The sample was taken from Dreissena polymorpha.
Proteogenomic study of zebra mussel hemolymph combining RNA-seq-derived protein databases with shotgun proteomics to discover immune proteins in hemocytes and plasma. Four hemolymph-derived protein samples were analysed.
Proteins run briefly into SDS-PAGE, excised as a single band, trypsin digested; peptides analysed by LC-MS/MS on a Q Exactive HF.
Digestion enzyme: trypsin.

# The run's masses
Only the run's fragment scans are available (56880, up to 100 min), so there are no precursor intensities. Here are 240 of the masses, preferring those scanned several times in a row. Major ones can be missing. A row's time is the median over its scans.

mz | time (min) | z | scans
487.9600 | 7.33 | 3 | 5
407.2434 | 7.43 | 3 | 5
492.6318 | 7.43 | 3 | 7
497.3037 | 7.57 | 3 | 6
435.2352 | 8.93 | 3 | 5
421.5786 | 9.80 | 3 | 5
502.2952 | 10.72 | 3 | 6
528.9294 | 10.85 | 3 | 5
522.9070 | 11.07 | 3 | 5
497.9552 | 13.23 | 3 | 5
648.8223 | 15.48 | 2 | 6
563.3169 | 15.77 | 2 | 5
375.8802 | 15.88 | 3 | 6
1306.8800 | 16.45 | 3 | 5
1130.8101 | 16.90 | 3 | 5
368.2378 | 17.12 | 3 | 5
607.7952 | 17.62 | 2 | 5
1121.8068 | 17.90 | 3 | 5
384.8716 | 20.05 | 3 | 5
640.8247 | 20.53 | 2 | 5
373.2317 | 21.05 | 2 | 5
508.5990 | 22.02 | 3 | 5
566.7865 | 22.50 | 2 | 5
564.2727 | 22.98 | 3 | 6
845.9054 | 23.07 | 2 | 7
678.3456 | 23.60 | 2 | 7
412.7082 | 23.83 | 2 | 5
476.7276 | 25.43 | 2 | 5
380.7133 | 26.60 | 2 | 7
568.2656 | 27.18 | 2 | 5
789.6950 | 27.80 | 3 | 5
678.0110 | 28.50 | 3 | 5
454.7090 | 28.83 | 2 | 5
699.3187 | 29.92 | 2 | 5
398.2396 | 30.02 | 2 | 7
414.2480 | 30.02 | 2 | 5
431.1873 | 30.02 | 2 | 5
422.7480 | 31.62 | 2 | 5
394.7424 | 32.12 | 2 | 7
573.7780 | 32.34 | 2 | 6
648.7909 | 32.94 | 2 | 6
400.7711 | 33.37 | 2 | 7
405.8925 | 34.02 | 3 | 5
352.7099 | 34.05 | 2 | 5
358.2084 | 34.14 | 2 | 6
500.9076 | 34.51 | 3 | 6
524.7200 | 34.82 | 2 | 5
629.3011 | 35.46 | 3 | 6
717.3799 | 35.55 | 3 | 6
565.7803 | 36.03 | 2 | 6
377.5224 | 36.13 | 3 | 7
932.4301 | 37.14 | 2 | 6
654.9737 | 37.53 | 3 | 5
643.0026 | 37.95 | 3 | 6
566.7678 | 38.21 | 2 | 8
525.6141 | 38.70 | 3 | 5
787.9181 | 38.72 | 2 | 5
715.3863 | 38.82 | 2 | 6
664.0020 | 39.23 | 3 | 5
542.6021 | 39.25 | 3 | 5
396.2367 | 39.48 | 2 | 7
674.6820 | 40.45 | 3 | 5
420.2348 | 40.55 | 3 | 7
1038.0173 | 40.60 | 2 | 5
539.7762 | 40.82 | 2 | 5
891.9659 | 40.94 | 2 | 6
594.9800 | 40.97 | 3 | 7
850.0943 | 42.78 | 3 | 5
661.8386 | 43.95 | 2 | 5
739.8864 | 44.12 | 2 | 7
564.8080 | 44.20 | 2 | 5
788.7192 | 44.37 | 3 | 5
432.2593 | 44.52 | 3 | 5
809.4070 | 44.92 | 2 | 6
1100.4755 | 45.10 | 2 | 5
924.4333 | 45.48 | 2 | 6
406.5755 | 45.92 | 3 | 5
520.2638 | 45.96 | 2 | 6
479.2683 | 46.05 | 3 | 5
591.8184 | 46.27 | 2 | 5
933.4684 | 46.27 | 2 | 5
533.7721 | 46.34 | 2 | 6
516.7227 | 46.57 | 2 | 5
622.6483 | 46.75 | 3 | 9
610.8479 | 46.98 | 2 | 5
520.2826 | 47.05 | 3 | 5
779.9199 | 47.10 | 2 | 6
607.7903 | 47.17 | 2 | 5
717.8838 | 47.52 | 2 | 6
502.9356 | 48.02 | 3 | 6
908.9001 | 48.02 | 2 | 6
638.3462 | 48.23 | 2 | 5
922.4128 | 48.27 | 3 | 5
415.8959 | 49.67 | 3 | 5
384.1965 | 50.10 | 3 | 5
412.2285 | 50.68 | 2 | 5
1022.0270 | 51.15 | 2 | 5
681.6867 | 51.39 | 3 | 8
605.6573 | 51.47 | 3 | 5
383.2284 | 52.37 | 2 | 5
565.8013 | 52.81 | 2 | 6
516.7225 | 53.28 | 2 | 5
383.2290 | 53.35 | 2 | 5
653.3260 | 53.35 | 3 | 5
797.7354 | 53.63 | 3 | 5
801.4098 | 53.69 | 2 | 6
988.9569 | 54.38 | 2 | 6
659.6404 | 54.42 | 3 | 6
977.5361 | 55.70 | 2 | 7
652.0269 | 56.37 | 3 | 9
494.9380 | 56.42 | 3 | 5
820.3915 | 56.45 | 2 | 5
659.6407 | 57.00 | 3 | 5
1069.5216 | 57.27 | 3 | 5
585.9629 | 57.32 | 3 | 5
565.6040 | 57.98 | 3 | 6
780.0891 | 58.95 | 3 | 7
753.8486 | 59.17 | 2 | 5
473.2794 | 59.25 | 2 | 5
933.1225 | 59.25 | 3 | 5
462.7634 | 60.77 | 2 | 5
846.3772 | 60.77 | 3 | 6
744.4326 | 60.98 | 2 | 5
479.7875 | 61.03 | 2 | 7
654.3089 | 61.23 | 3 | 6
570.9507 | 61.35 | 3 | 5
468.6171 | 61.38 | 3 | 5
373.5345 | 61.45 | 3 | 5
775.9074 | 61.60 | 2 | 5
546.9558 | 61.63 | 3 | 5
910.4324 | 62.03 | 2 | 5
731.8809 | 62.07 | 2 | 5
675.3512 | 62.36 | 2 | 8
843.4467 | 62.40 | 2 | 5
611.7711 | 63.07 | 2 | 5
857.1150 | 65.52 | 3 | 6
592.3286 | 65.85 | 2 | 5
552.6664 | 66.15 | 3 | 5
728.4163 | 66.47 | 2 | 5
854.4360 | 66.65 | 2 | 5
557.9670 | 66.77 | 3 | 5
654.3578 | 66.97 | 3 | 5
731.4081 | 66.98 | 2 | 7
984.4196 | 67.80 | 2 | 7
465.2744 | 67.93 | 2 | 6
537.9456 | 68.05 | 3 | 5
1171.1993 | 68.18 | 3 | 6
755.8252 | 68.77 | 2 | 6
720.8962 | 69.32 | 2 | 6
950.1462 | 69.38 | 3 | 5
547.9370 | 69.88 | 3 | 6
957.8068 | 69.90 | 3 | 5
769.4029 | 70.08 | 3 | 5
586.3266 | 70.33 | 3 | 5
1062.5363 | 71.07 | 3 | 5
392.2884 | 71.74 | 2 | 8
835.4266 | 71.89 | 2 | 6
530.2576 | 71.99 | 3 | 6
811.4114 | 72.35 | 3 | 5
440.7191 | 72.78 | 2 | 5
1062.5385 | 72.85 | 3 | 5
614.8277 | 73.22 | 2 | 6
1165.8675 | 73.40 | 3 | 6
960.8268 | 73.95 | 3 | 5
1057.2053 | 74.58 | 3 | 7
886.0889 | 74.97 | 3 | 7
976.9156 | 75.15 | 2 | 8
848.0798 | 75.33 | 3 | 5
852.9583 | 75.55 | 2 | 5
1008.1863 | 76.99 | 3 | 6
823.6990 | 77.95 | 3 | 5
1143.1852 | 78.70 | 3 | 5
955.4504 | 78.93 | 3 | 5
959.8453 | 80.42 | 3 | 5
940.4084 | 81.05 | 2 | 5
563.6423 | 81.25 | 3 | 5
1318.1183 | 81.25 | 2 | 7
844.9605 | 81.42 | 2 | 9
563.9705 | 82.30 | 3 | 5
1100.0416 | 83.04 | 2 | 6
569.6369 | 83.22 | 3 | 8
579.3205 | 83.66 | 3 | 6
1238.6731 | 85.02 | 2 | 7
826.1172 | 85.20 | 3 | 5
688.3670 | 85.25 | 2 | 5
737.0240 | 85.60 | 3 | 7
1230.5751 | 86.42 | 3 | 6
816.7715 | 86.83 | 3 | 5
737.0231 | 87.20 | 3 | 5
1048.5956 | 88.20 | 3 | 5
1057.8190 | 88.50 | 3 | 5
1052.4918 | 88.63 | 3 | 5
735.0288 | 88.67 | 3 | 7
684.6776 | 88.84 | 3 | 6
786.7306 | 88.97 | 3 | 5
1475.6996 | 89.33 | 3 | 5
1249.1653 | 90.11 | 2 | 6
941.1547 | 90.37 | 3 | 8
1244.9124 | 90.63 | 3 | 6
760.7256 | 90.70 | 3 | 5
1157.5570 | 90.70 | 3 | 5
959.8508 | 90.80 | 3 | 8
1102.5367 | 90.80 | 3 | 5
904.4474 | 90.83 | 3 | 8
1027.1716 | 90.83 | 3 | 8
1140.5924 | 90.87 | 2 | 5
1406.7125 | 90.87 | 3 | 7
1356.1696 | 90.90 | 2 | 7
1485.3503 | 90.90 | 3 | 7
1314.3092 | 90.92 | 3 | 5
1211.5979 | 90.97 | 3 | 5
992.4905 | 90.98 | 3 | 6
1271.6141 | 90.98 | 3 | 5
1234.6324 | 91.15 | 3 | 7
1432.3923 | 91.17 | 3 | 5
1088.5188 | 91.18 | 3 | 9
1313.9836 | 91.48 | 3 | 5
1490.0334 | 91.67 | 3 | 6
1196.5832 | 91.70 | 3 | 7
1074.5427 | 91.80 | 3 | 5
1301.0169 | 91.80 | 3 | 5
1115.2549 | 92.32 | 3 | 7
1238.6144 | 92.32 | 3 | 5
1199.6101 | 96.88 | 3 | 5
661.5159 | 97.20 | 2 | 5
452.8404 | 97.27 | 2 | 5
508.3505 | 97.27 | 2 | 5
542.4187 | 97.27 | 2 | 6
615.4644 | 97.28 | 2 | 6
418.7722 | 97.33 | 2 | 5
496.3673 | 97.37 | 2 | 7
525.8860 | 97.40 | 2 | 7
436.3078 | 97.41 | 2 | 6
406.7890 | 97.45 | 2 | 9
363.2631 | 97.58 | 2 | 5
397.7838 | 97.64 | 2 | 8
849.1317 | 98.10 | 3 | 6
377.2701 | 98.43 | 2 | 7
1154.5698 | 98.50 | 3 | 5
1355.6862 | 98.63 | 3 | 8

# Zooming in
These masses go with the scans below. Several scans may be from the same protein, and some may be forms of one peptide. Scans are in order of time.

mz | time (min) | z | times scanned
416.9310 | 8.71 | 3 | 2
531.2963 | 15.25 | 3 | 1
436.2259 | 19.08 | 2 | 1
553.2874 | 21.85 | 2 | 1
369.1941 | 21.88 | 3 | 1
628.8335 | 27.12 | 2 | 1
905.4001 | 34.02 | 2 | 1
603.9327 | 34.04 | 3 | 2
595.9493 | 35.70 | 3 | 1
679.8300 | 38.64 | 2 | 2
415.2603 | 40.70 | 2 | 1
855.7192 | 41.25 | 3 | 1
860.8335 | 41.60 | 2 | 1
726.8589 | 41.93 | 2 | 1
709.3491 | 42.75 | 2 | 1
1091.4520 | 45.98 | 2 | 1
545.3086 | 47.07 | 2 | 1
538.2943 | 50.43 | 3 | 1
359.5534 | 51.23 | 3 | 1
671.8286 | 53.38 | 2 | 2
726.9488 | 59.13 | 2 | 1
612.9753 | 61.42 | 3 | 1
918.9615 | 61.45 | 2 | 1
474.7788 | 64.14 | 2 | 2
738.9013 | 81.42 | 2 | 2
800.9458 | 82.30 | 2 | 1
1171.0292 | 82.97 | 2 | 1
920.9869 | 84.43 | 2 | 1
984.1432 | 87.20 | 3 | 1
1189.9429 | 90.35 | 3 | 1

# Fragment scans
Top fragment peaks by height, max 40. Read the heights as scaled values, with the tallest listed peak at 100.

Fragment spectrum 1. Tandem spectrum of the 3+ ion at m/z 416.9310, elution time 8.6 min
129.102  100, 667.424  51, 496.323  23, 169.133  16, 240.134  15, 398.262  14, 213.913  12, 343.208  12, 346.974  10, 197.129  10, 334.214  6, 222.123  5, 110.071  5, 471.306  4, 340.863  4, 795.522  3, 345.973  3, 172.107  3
Assigned peaks: [(343.208, "y3"), (172.107, "y3²⁺"), (471.306, "y4"), (667.424, "y6"), (334.214, "y6²⁺"), (795.522, "y7"), (398.262, "y7²⁺"), (496.323, "y9²⁺"), (240.134, "b2-H2O"), (169.133, "int. PV-CO"), (197.129, "int. PV")]
Ranking:
1) EKPVKPVKPAR: 0.99

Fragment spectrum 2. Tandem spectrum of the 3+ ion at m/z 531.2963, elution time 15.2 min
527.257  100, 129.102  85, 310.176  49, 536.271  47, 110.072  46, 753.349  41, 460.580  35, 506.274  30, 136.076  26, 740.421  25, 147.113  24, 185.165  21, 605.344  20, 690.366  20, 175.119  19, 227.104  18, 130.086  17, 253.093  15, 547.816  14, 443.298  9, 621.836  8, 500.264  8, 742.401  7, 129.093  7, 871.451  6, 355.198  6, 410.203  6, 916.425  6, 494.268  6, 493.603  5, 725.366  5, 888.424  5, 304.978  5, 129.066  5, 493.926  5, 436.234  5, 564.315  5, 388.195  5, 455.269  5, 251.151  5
Assigned peaks: [(175.119, "y1"), (506.274, "y4"), (605.344, "y5"), (742.401, "y6"), (871.451, "y7"), (436.234, "y7²⁺"), (564.315, "y9²⁺"), (621.836, "y10²⁺"), (690.366, "y11²⁺"), (460.580, "y11³⁺"), (493.603, "y12³⁺"), (494.268, "b8²⁺"), (725.366, "y6-NH3"), (185.165, "a2"), (110.072, "imm(H)")]
Ranking:
1) LVHDKKEHVLMSR: 0.99

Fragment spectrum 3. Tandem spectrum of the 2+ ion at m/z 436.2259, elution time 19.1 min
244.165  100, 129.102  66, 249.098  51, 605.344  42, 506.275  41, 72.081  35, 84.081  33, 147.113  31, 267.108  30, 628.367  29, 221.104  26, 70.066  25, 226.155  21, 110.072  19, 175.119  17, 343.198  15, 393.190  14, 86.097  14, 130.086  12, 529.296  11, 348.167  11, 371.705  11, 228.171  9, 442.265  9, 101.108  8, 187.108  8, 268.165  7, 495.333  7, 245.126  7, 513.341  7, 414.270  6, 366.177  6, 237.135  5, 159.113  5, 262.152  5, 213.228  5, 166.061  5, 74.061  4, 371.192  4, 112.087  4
Against scan 2, this peptide measures about 720.43 Da lighter. The peaks in common include that scan's y1, y4 and y5.
Assigned peaks: [(175.119, "y1"), (262.152, "y2"), (393.190, "y3"), (506.275, "y4"), (605.344, "y5"), (371.705, "y6²⁺"), (267.108, "b2"), (366.177, "b3"), (245.126, "y2-NH3"), (249.098, "b2-H2O"), (348.167, "b3-H2O"), (72.081, "imm(V)"), (86.097, "imm(L/I)"), (110.072, "imm(H)"), (112.087, "imm(R-NH3)")]
Ranking:
1) EHVLMSR: 0.98

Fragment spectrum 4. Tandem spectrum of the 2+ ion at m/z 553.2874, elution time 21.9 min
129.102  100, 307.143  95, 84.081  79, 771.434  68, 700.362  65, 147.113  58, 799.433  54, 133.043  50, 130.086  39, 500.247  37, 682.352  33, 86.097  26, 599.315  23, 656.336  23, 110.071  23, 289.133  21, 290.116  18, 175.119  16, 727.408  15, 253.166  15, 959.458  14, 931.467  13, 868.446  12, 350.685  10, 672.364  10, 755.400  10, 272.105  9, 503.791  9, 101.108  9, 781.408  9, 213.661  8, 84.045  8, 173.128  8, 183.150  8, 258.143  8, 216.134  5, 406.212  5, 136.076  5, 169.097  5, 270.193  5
Assigned peaks: [(147.113, "y1"), (307.143, "y2"), (406.212, "y3"), (270.193, "b2"), (500.247, "b4"), (599.315, "b5"), (700.362, "b6"), (350.685, "b6²⁺"), (799.433, "b7"), (959.458, "b8"), (129.102, "y1-H2O"), (130.086, "y1-NH3"), (289.133, "y2-H2O"), (290.116, "y2-NH3"), (253.166, "b2-NH3"), (682.352, "b6-H2O"), (672.364, "a6"), (771.434, "a7"), (931.467, "a8"), (84.081, "imm(K-NH3)"), (86.097, "imm(L/I)"), (101.108, "imm(K)"), (133.043, "imm(C(cam))")]
Ranking:
1) LRDDVTVC[Carbamidomethyl]K: 0.99

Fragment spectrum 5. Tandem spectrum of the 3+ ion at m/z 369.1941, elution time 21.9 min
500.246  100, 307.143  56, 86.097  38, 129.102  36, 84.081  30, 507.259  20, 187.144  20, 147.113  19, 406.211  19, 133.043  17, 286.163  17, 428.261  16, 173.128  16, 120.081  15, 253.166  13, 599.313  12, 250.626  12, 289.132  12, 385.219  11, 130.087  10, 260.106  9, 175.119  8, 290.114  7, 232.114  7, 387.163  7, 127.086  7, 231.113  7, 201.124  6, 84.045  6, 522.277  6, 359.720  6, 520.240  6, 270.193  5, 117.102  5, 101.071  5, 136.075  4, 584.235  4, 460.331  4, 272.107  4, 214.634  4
Same neutral mass as scan 4, at another charge and at about the same time. The peaks in common include scan 4's b2, b4, b5, y1, y2 and y3.
Assigned peaks: [(147.113, "y1"), (307.143, "y2"), (406.211, "y3"), (507.259, "y4"), (270.193, "b2"), (385.219, "b3"), (500.246, "b4"), (250.626, "b4²⁺"), (599.313, "b5"), (129.102, "y1-H2O"), (130.087, "y1-NH3"), (289.132, "y2-H2O"), (290.114, "y2-NH3"), (253.166, "b2-NH3"), (127.086, "b2-NH3²⁺"), (173.128, "int. VT-CO"), (201.124, "int. VT"), (260.106, "int. VC[Carbamidomethyl]"), (387.163, "int. RDD"), (84.081, "imm(K-NH3)"), (86.097, "imm(L/I)"), (133.043, "imm(C(cam))")]
Ranking:
1) LRDDVTVC[Carbamidomethyl]K: 0.99

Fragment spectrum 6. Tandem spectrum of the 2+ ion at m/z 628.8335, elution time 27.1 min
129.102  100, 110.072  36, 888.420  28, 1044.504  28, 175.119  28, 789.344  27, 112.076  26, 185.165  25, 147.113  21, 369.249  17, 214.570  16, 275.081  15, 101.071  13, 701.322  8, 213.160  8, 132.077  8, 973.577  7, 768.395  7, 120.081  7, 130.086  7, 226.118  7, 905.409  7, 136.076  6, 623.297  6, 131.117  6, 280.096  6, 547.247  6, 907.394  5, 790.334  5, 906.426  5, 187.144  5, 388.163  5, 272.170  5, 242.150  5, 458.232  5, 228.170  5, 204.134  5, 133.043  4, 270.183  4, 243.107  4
Assigned peaks: no assignments
Ranking: none found

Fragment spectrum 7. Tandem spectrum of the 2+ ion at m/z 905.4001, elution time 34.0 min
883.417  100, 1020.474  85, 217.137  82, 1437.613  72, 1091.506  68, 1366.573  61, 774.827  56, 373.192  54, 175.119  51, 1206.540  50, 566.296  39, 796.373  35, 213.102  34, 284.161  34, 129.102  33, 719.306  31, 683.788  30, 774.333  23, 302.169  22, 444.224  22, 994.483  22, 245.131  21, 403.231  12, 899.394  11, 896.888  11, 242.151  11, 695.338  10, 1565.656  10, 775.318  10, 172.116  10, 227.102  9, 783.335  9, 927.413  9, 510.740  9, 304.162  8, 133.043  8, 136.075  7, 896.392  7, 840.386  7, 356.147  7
Assigned peaks: [(175.119, "y1"), (304.162, "y2"), (403.231, "y3"), (566.296, "y4"), (695.338, "y5"), (796.373, "y6"), (883.417, "y7"), (1020.474, "y8"), (510.740, "y8²⁺"), (1091.506, "y9"), (1206.540, "y10"), (1366.573, "y11"), (683.788, "y11²⁺"), (1437.613, "y12"), (719.306, "y12²⁺"), (1565.656, "y13"), (783.335, "y13²⁺"), (245.131, "b2"), (373.192, "b3"), (444.224, "b4"), (774.333, "y13-H2O²⁺"), (774.827, "y13-NH3²⁺"), (217.137, "a2"), (896.392, "precursor-H2O²⁺"), (896.888, "precursor-NH3²⁺"), (242.151, "int. LQ"), (133.043, "imm(C(cam))"), (136.075, "imm(Y)")]
Ranking:
1) MLQAC[Carbamidomethyl]DAHSTEYVER: 0.99

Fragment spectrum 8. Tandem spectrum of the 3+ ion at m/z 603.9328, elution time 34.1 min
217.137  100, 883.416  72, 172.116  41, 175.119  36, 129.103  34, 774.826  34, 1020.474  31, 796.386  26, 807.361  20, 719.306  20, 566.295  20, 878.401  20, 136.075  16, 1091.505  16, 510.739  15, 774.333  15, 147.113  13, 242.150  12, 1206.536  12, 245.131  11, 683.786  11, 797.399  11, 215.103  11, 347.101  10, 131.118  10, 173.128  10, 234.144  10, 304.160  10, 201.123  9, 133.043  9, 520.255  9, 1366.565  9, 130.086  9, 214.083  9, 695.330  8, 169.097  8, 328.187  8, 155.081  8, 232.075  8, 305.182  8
The same neutral mass as scan 7, at another charge and at about the same time. Shared peaks include that scan's y7, y8, y8²⁺, y9, y10, y11, y11²⁺ and y12²⁺.
Assigned peaks: [(175.119, "y1"), (304.160, "y2"), (566.295, "y4"), (695.330, "y5"), (796.386, "y6"), (883.416, "y7"), (1020.474, "y8"), (510.739, "y8²⁺"), (1091.505, "y9"), (1206.536, "y10"), (1366.565, "y11"), (683.786, "y11²⁺"), (719.306, "y12²⁺"), (245.131, "b2"), (774.333, "y13-H2O²⁺"), (774.826, "y13-NH3²⁺"), (217.137, "a2"), (232.075, "int. AC[Carbamidomethyl]"), (242.150, "int. LQ"), (347.101, "int. AC[Carbamidomethyl]D"), (133.043, "imm(C(cam))"), (136.075, "imm(Y)")]
Ranking:
1) MLQAC[Carbamidomethyl]DAHSTEYVER: 0.99

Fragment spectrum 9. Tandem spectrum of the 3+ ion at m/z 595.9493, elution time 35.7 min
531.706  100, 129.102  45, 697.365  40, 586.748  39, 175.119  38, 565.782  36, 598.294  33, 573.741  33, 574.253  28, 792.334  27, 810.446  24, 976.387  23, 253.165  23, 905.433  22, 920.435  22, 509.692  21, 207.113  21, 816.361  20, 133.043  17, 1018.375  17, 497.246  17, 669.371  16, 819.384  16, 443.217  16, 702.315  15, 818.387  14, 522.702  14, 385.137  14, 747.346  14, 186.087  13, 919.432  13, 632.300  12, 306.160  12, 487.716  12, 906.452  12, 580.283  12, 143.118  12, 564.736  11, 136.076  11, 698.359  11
Assigned peaks: [(175.119, "y1"), (306.160, "y2"), (443.217, "y3"), (574.253, "y4"), (702.315, "y5"), (816.361, "y6"), (976.387, "y7"), (497.246, "b4"), (598.294, "b5"), (697.365, "b6"), (810.446, "b7"), (580.283, "b5-H2O"), (669.371, "a6"), (133.043, "imm(C(cam))")]
Ranking:
1) QRPDTVLC[Carbamidomethyl]NQMHMR: 0.99

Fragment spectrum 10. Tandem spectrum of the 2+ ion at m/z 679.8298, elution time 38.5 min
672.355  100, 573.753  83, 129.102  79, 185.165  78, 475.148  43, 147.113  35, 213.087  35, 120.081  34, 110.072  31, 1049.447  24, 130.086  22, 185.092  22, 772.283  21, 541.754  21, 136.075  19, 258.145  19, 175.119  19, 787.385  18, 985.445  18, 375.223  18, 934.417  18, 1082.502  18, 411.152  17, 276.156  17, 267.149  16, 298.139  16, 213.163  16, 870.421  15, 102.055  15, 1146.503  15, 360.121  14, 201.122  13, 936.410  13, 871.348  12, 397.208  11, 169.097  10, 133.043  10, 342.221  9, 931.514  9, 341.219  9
Assigned peaks: [(147.113, "y1"), (276.156, "y2"), (375.223, "y3"), (672.355, "y6"), (787.385, "y7"), (934.417, "y8"), (1049.447, "y9"), (1146.503, "y10"), (573.753, "y10²⁺"), (213.163, "b2"), (129.102, "y1-H2O"), (130.086, "y1-NH3"), (258.145, "y2-H2O"), (870.421, "y8-CH4SO"), (985.445, "y9-CH4SO"), (1082.502, "y10-CH4SO"), (541.754, "y10-CH4SO²⁺"), (185.165, "a2"), (169.097, "int. PA"), (185.092, "int. PD-CO"), (213.087, "int. PD"), (298.139, "int. PAE"), (360.121, "int. PDM[Oxidation]"), (397.208, "int. PAEV"), (475.148, "int. PDM[Oxidation]D"), (102.055, "imm(E)")]
Ranking:
1) LVPDM[Oxidation]DPAEVEK: 0.99

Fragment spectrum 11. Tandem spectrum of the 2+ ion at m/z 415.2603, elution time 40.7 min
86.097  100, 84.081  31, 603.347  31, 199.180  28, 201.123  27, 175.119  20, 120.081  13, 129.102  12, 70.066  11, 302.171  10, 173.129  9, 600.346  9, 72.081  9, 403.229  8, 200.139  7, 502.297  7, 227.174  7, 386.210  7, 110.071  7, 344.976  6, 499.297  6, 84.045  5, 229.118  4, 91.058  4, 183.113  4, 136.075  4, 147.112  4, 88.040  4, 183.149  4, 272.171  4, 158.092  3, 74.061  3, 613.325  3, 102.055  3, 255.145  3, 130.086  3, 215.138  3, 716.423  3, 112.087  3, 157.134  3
Assigned peaks: [(175.119, "y1"), (403.229, "y3"), (502.297, "y4"), (603.347, "y5"), (302.171, "y5²⁺"), (716.423, "y6"), (227.174, "b2"), (158.092, "y1-NH3"), (199.180, "a2"), (173.129, "int. TV-CO"), (183.113, "int. TV-H2O"), (201.123, "int. TV"), (215.138, "int. LT"), (229.118, "int. VE"), (72.081, "imm(V)"), (74.061, "imm(T)"), (84.045, "imm(E-H2O)"), (86.097, "imm(L/I)"), (102.055, "imm(E)"), (112.087, "imm(R-NH3)")]
Ranking:
1) ILTVVER: 0.60
2) LLTVVER: 0.25
Mass alone cannot separate the I and L versions.

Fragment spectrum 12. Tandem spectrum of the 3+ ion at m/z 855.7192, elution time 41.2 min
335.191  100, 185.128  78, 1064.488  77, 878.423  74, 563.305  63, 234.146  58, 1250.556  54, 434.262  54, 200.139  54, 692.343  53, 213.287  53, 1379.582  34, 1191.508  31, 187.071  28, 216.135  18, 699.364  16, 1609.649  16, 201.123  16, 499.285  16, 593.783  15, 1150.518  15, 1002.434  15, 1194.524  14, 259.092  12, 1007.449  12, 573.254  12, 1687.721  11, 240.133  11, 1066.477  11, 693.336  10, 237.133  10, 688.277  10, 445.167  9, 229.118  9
Assigned peaks: [(234.146, "y2"), (335.191, "y3"), (434.262, "y4"), (563.305, "y5"), (692.343, "y6"), (878.423, "y7"), (1064.488, "y9"), (1250.556, "y11"), (1379.582, "y12"), (1609.649, "y14"), (185.128, "b2"), (499.285, "b5"), (699.364, "b7"), (593.783, "b11²⁺"), (1687.721, "b16"), (216.135, "y2-H2O"), (187.071, "int. DA"), (200.139, "int. AK"), (201.123, "int. VT"), (229.118, "int. EV"), (259.092, "int. EE"), (445.167, "int. EWE")]
Ranking:
1) LAAKDAEKEDDEGEGEWEEVTSK: 0.99

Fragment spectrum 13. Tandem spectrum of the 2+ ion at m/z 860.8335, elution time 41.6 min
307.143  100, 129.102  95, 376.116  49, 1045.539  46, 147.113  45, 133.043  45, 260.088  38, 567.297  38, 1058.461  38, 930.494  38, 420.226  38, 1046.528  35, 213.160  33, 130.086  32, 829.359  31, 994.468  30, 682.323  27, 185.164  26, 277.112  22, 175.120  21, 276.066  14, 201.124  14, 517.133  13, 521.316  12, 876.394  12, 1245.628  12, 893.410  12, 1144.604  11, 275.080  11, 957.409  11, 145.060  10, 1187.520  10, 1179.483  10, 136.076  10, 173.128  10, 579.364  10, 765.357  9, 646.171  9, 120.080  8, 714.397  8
Assigned peaks: [(147.113, "y1"), (307.143, "y2"), (420.226, "y3"), (567.297, "y4"), (682.323, "y5"), (829.359, "y6"), (957.409, "y7"), (1058.461, "y8"), (1187.520, "y9"), (145.060, "b2"), (260.088, "b3"), (129.102, "y1-H2O"), (130.086, "y1-NH3"), (765.357, "y6-CH4SO"), (994.468, "y8-CH4SO"), (517.133, "b5-NH3"), (646.171, "b6-NH3"), (275.080, "int. C[Carbamidomethyl]N"), (276.066, "int. DC[Carbamidomethyl]"), (120.080, "imm(F)"), (133.043, "imm(C(cam))")]
Ranking:
1) SGDC[Carbamidomethyl]NETQM[Oxidation]DFLC[Carbamidomethyl]K: 0.99

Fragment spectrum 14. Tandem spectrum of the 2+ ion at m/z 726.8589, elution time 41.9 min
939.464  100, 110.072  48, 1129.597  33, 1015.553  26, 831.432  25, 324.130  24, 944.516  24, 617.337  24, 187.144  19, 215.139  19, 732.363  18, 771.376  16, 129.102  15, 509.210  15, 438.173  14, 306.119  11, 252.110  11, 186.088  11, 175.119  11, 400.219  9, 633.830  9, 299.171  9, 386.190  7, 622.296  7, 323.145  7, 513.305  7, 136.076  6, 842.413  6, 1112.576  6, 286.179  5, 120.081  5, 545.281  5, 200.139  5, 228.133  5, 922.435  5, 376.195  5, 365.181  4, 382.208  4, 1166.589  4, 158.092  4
Assigned peaks: [(175.119, "y1"), (376.195, "y4"), (617.337, "y6"), (732.363, "y7"), (831.432, "y8"), (944.516, "y9"), (1015.553, "y10"), (1129.597, "y11"), (633.830, "y12²⁺"), (324.130, "b3"), (438.173, "b4"), (509.210, "b5"), (622.296, "b6"), (158.092, "y1-NH3"), (1112.576, "y11-NH3"), (306.119, "b3-H2O"), (186.088, "int. NA"), (252.110, "int. HN"), (299.171, "int. NAL"), (323.145, "int. AHN"), (110.072, "imm(H)")]
Ranking:
1) DAHNALVDIQSGGR: 0.90

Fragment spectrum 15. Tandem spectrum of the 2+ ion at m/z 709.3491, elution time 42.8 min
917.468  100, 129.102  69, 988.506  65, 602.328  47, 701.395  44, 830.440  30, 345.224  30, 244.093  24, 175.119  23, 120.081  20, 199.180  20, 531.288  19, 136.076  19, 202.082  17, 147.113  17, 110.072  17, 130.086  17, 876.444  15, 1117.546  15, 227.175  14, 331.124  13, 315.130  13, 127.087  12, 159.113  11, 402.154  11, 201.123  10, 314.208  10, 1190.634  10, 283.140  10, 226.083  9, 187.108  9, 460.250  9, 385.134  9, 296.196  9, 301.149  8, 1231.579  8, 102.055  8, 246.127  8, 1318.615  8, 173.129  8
Assigned peaks: no assignments
Ranking: none found

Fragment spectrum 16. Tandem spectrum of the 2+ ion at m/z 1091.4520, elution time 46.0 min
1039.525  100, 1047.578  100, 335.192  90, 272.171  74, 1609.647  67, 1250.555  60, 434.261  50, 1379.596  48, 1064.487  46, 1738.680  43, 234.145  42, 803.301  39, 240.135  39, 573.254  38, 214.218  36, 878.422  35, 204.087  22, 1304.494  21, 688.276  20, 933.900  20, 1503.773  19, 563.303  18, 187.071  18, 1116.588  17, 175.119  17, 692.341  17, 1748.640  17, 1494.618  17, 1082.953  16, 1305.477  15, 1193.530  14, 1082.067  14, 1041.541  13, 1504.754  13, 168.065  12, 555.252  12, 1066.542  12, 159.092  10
Compared with scan 12, this peptide measures about 383.25 Da lighter. Recurring here: that scan's y4, y5, y6, y7, y9, y11, y12 and y14.
Assigned peaks: [(234.145, "y2"), (335.192, "y3"), (434.261, "y4"), (563.303, "y5"), (692.341, "y6"), (878.422, "y7"), (1064.487, "y9"), (1193.530, "y10"), (1250.555, "y11"), (1379.596, "y12"), (1494.618, "y13"), (1609.647, "y14"), (1738.680, "y15"), (933.900, "y16²⁺"), (187.071, "b2"), (573.254, "b5"), (688.276, "b6"), (803.301, "b7"), (1748.640, "b15"), (159.092, "imm(W)")]
Ranking:
1) DAEKEDDEGEGEWEEVTSK: 0.99

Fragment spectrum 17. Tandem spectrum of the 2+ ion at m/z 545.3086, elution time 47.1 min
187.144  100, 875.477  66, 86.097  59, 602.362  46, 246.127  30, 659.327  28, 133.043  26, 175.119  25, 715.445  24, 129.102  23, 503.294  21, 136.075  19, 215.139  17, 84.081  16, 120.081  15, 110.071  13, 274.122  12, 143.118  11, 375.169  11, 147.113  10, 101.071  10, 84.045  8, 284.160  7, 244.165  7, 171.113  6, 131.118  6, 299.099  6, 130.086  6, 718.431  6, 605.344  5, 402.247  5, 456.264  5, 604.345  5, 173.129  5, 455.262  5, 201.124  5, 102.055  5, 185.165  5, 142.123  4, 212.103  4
Assigned peaks: [(175.119, "y1"), (402.247, "y3"), (503.294, "y4"), (602.362, "y5"), (715.445, "y6"), (875.477, "y7"), (215.139, "b2"), (375.169, "b3"), (187.144, "a2"), (173.129, "int. VT-CO"), (201.124, "int. VT"), (246.127, "int. IC[Carbamidomethyl]-CO"), (274.122, "int. IC[Carbamidomethyl]"), (84.045, "imm(Q-NH3)"), (86.097, "imm(L/I)"), (101.071, "imm(Q)"), (133.043, "imm(C(cam))")]
Ranking:
1) TIC[Carbamidomethyl]IVTVQR: 0.99

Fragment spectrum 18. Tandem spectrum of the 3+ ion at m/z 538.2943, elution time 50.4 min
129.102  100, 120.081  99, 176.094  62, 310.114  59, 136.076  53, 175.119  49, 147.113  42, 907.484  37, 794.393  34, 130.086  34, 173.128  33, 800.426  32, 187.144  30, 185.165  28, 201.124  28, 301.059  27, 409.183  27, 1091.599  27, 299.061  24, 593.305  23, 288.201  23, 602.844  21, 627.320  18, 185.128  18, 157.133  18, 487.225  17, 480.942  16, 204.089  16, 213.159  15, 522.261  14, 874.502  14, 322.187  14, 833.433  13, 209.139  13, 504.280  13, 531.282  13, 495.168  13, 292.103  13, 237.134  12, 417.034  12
Assigned peaks: [(147.113, "y1"), (794.393, "y6"), (907.484, "y7"), (1091.599, "y9"), (602.844, "y10²⁺"), (480.942, "y12³⁺"), (310.114, "b3"), (409.183, "b4"), (522.261, "b5"), (593.305, "b6"), (129.102, "y1-H2O"), (130.086, "y1-NH3"), (292.103, "b3-H2O"), (120.081, "imm(F)")]
Ranking:
1) DGHVIAIISRPC[Carbamidomethyl]FK: 0.99

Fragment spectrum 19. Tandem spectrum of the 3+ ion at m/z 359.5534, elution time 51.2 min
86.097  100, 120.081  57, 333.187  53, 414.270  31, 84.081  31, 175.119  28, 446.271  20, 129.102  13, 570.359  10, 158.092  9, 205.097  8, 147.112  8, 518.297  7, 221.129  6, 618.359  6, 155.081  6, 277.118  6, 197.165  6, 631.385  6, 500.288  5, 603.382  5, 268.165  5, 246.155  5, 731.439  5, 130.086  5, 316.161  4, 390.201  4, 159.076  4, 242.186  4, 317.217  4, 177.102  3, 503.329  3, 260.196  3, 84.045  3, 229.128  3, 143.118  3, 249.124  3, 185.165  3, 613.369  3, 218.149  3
Assigned peaks: [(175.119, "y1"), (246.155, "y2"), (333.187, "y3"), (446.271, "y4"), (242.186, "b2"), (518.297, "b4"), (631.385, "b5"), (158.092, "y1-NH3"), (229.128, "y2-NH3"), (316.161, "y3-NH3"), (500.288, "b4-H2O"), (613.369, "b5-H2O"), (603.382, "a5"), (159.076, "int. SA"), (249.124, "int. FE-CO"), (277.118, "int. FE"), (390.201, "int. LFE"), (84.045, "imm(E-H2O)"), (84.081, "imm(K-NH3)"), (86.097, "imm(L/I)"), (120.081, "imm(F)")]
Ranking:
1) KLFEIISAR: 0.99

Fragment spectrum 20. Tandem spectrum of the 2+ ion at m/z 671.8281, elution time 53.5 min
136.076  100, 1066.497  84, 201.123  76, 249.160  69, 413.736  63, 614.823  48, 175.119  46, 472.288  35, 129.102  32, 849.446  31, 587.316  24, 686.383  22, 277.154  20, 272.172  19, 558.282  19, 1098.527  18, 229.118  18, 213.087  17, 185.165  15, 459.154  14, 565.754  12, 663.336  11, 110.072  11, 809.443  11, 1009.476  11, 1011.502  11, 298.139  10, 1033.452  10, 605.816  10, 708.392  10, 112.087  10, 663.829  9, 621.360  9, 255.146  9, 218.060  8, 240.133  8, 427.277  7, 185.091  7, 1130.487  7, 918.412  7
Against scan 10, this peptide measures about 16.00 Da lighter. Moved by the same mass, divided by the ion's charge: that scan's y8 to 918.412, y9 to 1033.452, y10 to 1130.487, y10²⁺ to 565.754.
Assigned peaks: [(918.412, "y8"), (1033.452, "y9"), (1130.487, "y10"), (565.754, "y10²⁺"), (129.102, "y1-H2O"), (558.282, "y5-NH3"), (185.165, "a2")]
Ranking:
1) LVPDMDPAEVEK: 0.90

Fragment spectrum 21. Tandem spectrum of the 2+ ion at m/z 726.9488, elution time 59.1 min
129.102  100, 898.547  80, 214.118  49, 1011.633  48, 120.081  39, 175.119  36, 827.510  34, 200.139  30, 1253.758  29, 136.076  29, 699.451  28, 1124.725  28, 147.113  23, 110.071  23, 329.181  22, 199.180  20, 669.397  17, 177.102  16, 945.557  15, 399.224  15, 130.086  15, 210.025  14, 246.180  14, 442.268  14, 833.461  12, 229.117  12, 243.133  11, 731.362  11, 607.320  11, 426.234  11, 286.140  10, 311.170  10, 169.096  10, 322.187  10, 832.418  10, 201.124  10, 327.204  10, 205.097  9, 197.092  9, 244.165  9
Assigned peaks: [(175.119, "y1"), (699.451, "y6"), (827.510, "y7"), (898.547, "y8"), (1011.633, "y9"), (1124.725, "y10"), (1253.758, "y11"), (200.139, "b2"), (329.181, "b3"), (442.268, "b4"), (311.170, "b3-H2O")]
Ranking:
1) AKELLAQGLLLQR: 0.99

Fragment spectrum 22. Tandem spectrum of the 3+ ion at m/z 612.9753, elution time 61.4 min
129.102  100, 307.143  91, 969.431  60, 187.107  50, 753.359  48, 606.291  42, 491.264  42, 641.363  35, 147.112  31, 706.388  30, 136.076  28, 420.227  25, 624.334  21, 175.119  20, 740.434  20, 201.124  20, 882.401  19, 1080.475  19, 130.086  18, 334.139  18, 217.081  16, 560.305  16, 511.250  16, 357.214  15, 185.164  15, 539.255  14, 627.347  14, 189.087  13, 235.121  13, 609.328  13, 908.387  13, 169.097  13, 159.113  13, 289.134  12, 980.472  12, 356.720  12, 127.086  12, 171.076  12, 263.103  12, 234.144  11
Assigned peaks: [(147.112, "y1"), (307.143, "y2"), (420.227, "y3"), (491.264, "y4"), (606.291, "y5"), (753.359, "y6"), (882.401, "y7"), (969.431, "y8"), (357.214, "b3"), (641.363, "b6"), (740.434, "b7"), (129.102, "y1-H2O"), (130.086, "y1-NH3"), (289.134, "y2-H2O"), (1080.475, "y9-NH3"), (624.334, "b6-NH3"), (189.087, "int. SE-CO"), (217.081, "int. SE"), (263.103, "int. FD"), (334.139, "int. FDA")]
Ranking:
1) IKDLGNVQSEFDALC[Carbamidomethyl]K: 0.99

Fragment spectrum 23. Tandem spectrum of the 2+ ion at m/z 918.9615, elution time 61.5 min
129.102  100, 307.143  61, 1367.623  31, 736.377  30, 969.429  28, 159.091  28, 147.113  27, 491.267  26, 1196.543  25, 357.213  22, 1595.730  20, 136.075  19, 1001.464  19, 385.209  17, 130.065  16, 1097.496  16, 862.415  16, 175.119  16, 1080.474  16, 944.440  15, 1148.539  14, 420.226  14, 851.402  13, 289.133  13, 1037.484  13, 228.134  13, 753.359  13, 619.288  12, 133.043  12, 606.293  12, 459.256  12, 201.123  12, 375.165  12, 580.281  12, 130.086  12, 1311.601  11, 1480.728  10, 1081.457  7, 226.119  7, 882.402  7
Same neutral mass as scan 22, at another charge and at about the same time. Shared peaks include that scan's y1, y2, y3, y4, y5, y6, y7 and y8.
Assigned peaks: [(147.113, "y1"), (307.143, "y2"), (420.226, "y3"), (491.267, "y4"), (606.293, "y5"), (753.359, "y6"), (882.402, "y7"), (969.429, "y8"), (1097.496, "y9"), (1196.543, "y10"), (1367.623, "y12"), (1480.728, "y13"), (1595.730, "y14"), (862.415, "y15²⁺"), (357.213, "b3"), (129.102, "y1-H2O"), (130.086, "y1-NH3"), (289.133, "y2-H2O"), (1080.474, "y9-NH3"), (228.134, "int. VQ"), (133.043, "imm(C(cam))")]
Ranking:
1) IKDLGNVQSEFDALC[Carbamidomethyl]K: 0.99

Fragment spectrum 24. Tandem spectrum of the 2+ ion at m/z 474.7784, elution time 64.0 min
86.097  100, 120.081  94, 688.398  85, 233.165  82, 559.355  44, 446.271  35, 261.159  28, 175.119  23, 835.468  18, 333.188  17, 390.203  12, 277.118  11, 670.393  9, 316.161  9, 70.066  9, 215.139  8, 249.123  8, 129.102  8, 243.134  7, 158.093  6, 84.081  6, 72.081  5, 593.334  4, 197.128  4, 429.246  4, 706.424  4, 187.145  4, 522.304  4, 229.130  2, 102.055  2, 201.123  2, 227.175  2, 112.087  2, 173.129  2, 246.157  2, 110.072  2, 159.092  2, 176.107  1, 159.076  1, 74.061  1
Compared with scan 19, this peptide measures about 128.10 Da lighter. Recurring here: scan 19's y1, y2, y3 and y4. Shifted by that mass: scan 19's b4 to 390.203 (b3 here).
Assigned peaks: [(175.119, "y1"), (246.157, "y2"), (333.188, "y3"), (446.271, "y4"), (559.355, "y5"), (688.398, "y6"), (835.468, "y7"), (261.159, "b2"), (390.203, "b3"), (158.093, "y1-NH3"), (229.130, "y2-NH3"), (316.161, "y3-NH3"), (429.246, "y4-NH3"), (670.393, "y6-H2O"), (233.165, "a2"), (159.076, "int. SA"), (173.129, "int. IS-CO"), (201.123, "int. IS"), (215.139, "int. EI-CO"), (227.175, "int. II"), (243.134, "int. EI"), (249.123, "int. FE-CO"), (277.118, "int. FE"), (86.097, "imm(L/I)"), (102.055, "imm(E)"), (112.087, "imm(R-NH3)"), (120.081, "imm(F)")]
Ranking:
1) LFEIISAR: 0.99

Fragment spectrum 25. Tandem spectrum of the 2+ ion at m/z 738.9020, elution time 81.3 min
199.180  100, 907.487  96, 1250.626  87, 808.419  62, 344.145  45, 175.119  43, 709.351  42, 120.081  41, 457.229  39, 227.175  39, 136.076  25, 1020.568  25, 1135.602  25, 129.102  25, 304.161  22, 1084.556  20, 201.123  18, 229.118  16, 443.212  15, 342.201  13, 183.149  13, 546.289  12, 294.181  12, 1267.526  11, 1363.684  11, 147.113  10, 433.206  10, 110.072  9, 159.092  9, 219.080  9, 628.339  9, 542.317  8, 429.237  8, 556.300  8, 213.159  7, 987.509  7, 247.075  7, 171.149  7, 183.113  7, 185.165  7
Assigned peaks: [(175.119, "y1"), (304.161, "y2"), (433.206, "y3"), (546.289, "y4"), (709.351, "y5"), (808.419, "y6"), (907.487, "y7"), (1020.568, "y8"), (1135.602, "y9"), (1250.626, "y10"), (227.175, "b2"), (342.201, "b3"), (457.229, "b4"), (199.180, "a2"), (429.237, "a4"), (185.165, "int. IV-CO"), (201.123, "int. ID-CO"), (213.159, "int. IV"), (229.118, "int. ID"), (344.145, "int. IDD"), (443.212, "int. DDIV"), (136.076, "imm(Y)")]
Ranking:
1) IIDDIVVYLEER: 0.99

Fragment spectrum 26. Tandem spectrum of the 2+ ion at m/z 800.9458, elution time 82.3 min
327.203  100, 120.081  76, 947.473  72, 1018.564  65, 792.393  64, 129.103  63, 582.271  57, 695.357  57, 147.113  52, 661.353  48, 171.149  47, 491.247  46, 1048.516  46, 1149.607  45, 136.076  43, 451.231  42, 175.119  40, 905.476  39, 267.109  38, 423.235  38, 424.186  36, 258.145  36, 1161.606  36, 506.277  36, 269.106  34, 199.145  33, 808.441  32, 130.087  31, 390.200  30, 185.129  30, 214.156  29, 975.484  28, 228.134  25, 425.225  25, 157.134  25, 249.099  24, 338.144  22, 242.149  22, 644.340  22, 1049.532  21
Assigned peaks: [(147.113, "y1"), (425.225, "y3"), (947.473, "y7"), (1048.516, "y8"), (1161.606, "y9"), (199.145, "b2"), (327.203, "b3"), (129.103, "y1-H2O"), (130.087, "y1-NH3"), (171.149, "a2"), (424.186, "int. PYY"), (120.081, "imm(F)"), (136.076, "imm(Y)")]
Ranking:
1) VVQILTPYYVFMK: 0.99

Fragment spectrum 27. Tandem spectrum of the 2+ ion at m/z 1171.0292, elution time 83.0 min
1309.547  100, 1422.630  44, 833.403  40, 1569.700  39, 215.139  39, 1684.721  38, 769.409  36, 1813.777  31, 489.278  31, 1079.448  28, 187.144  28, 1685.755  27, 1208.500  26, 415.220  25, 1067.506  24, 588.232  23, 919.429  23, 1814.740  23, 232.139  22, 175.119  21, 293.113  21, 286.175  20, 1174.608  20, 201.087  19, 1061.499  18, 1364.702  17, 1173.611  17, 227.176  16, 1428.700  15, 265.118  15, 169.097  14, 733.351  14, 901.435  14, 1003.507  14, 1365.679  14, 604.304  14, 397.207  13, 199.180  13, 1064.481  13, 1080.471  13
Assigned peaks: [(175.119, "y1"), (232.139, "y2"), (489.278, "y4"), (604.304, "y5"), (733.351, "y6"), (1079.448, "y8"), (1208.500, "y9"), (1309.547, "y10"), (1569.700, "y12"), (1684.721, "y13"), (1813.777, "y14"), (215.139, "b2"), (286.175, "b3"), (415.220, "b4"), (919.429, "b8"), (1422.630, "b12"), (397.207, "b4-H2O"), (901.435, "b8-H2O"), (187.144, "a2"), (201.087, "int. AE")]
Ranking:
1) TLAELEDFITEC[Carbamidomethyl]WEDKEGR: 0.90

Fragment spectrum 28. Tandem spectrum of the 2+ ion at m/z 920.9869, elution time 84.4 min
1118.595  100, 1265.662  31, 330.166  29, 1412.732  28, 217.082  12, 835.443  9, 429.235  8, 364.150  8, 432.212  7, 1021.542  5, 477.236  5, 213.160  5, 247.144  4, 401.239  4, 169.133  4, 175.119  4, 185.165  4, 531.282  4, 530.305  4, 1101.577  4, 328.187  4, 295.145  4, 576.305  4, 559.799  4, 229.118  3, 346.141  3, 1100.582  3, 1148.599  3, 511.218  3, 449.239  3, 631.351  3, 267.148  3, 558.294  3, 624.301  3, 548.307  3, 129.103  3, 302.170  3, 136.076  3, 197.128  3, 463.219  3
Assigned peaks: [(175.119, "y1"), (530.305, "y5"), (631.351, "y6"), (835.443, "y8"), (1021.542, "y10"), (1118.595, "y11"), (559.799, "y11²⁺"), (1265.662, "y12"), (1412.732, "y13"), (217.082, "b2"), (330.166, "b3"), (429.235, "b4"), (576.305, "b5"), (1100.582, "y11-H2O"), (1101.577, "y11-NH3"), (558.294, "b5-H2O"), (302.170, "a3"), (401.239, "a4"), (548.307, "a5"), (169.133, "int. PV-CO"), (185.165, "int. LV-CO"), (197.128, "int. PV"), (213.160, "int. LV"), (229.118, "int. DL"), (247.144, "int. VF"), (267.148, "int. FF-CO"), (295.145, "int. FF"), (328.187, "int. DLV")]
Ranking:
1) TDLVFFPVSGFTGANLR: 0.99

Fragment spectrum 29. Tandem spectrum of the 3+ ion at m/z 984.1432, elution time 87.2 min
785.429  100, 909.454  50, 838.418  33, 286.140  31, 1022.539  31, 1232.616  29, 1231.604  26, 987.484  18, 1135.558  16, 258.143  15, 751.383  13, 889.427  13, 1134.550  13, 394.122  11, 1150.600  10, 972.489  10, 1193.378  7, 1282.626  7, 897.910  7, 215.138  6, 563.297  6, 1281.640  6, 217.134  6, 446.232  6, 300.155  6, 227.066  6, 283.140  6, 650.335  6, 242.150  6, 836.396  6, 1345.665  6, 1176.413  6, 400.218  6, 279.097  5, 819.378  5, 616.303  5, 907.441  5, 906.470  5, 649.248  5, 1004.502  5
Assigned peaks: no assignments
Ranking: unknown

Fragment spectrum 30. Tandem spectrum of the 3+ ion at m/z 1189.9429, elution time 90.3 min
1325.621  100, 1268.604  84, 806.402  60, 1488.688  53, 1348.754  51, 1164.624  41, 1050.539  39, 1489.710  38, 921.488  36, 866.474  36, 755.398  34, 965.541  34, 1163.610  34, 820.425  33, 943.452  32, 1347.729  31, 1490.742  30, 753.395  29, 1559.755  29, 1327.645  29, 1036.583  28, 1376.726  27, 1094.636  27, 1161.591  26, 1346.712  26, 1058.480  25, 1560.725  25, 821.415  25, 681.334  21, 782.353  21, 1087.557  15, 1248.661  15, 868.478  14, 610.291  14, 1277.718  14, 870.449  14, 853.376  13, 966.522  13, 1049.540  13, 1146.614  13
Assigned peaks: [(681.334, "y5"), (943.452, "y7"), (1058.480, "y8"), (1268.604, "y10"), (1325.621, "y11"), (1488.688, "y12"), (1094.636, "b11")]
Ranking:
1) ILIPGITDTVAPLTEEETLAYGPIDFDMEVFR isolated at M+2: 0.60

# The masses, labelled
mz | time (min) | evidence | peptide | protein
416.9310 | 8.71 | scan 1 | EKPVKPVKPAR | Eukaryotic translation initiation factor 3 subunit C (A0A9D4MRZ6)
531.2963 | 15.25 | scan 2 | LVHDKKEHVLMSR | Peptidase M20 dimerisation domain-containing protein (A0A9D4RS62)
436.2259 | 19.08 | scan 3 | EHVLMSR | Peptidase M20 dimerisation domain-containing protein (A0A9D4RS62)
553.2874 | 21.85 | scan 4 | LRDDVTVC[Carbamidomethyl]K | Eukaryotic translation initiation factor 3 subunit C (A0A9D4MRZ6)
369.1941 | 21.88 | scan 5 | LRDDVTVC[Carbamidomethyl]K | Eukaryotic translation initiation factor 3 subunit C (A0A9D4MRZ6)
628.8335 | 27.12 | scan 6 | unknown | -
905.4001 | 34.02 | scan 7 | MLQAC[Carbamidomethyl]DAHSTEYVER | Eukaryotic translation initiation factor 3 subunit C (A0A9D4MRZ6)
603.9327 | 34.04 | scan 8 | MLQAC[Carbamidomethyl]DAHSTEYVER | Eukaryotic translation initiation factor 3 subunit C (A0A9D4MRZ6)
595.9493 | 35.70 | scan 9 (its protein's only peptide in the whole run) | QRPDTVLC[Carbamidomethyl]NQMHMR | Pep3/Vps18 beta-propeller domain-containing protein (A0A9D4N847) (rests on one peptide)
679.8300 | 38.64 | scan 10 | LVPDM[Oxidation]DPAEVEK | Peptidase M20 dimerisation domain-containing protein (A0A9D4RS62)
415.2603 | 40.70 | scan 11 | ILTVVER (I or L uncertain) | Eukaryotic translation initiation factor 3 subunit C (A0A9D4MRZ6)
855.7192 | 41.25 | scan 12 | LAAKDAEKEDDEGEGEWEEVTSK | Eukaryotic translation initiation factor 3 subunit C (A0A9D4MRZ6)
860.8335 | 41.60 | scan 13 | SGDC[Carbamidomethyl]NETQM[Oxidation]DFLC[Carbamidomethyl]K | Eukaryotic translation initiation factor 3 subunit C (A0A9D4MRZ6)
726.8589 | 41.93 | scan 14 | DAHNALVDIQSGGR | Eukaryotic translation initiation factor 3 subunit C (A0A9D4MRZ6)
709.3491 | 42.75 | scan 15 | unknown | -
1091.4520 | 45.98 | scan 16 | DAEKEDDEGEGEWEEVTSK | Eukaryotic translation initiation factor 3 subunit C (A0A9D4MRZ6)
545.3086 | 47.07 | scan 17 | TIC[Carbamidomethyl]IVTVQR | Sorting nexin-27 (A0A9D4KD14)
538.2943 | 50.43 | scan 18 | DGHVIAIISRPC[Carbamidomethyl]FK | Sorting nexin-27 (A0A9D4KD14)
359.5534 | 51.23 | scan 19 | KLFEIISAR | Eukaryotic translation initiation factor 3 subunit C (A0A9D4MRZ6)
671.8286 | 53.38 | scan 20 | LVPDMDPAEVEK | Peptidase M20 dimerisation domain-containing protein (A0A9D4RS62)
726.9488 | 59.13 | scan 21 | AKELLAQGLLLQR | Eukaryotic translation initiation factor 3 subunit C (A0A9D4MRZ6)
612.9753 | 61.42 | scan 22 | IKDLGNVQSEFDALC[Carbamidomethyl]K | Eukaryotic translation initiation factor 3 subunit C (A0A9D4MRZ6)
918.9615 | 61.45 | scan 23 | IKDLGNVQSEFDALC[Carbamidomethyl]K | Eukaryotic translation initiation factor 3 subunit C (A0A9D4MRZ6)
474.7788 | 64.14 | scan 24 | LFEIISAR | Eukaryotic translation initiation factor 3 subunit C (A0A9D4MRZ6)
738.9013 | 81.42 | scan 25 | IIDDIVVYLEER | Eukaryotic translation initiation factor 3 subunit C (A0A9D4MRZ6)
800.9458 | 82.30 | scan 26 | VVQILTPYYVFMK | Sorting nexin-27 (A0A9D4KD14)
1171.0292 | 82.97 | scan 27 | TLAELEDFITEC[Carbamidomethyl]WEDKEGR | Eukaryotic translation initiation factor 3 subunit C (A0A9D4MRZ6)
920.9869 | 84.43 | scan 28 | TDLVFFPVSGFTGANLR | Tr-type G domain-containing protein (A0A9D4DE13)
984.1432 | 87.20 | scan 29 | unknown | -
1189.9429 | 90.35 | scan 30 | ILIPGITDTVAPLTEEETLAYGPIDFDMEVFR isolated at M+2 (uncertain) | Peptidase M20 dimerisation domain-containing protein (A0A9D4RS62), if the peptide is right

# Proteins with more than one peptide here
- Scans 1, 4, 5, 7, 8, 11, 12, 13, 14, 16, 19, 21, 22, 23, 24, 25 and 27: 14 peptides of Eukaryotic translation initiation factor 3 subunit C (DPMN_006469, A0A9D4MRZ6). These scans cover residues 122-137, 158-176, 247-257, 314-336, 363-371, 473-479, 487-522, 543-556 and 631-657 of its 924 residues.
- Scans 2, 3, 10 and 20: 3 peptides of Peptidase M20 dimerisation domain-containing protein (DPMN_000796, A0A9D4RS62). These scans cover residues 293-305 and 341-352 of its 458 residues. Scan 30 may belong here too.
- Scans 17, 18 and 26: 3 peptides of Sorting nexin-27 (DPMN_110973, A0A9D4KD14). These scans cover residues 266-274, 419-432 and 479-491 of its 511 residues.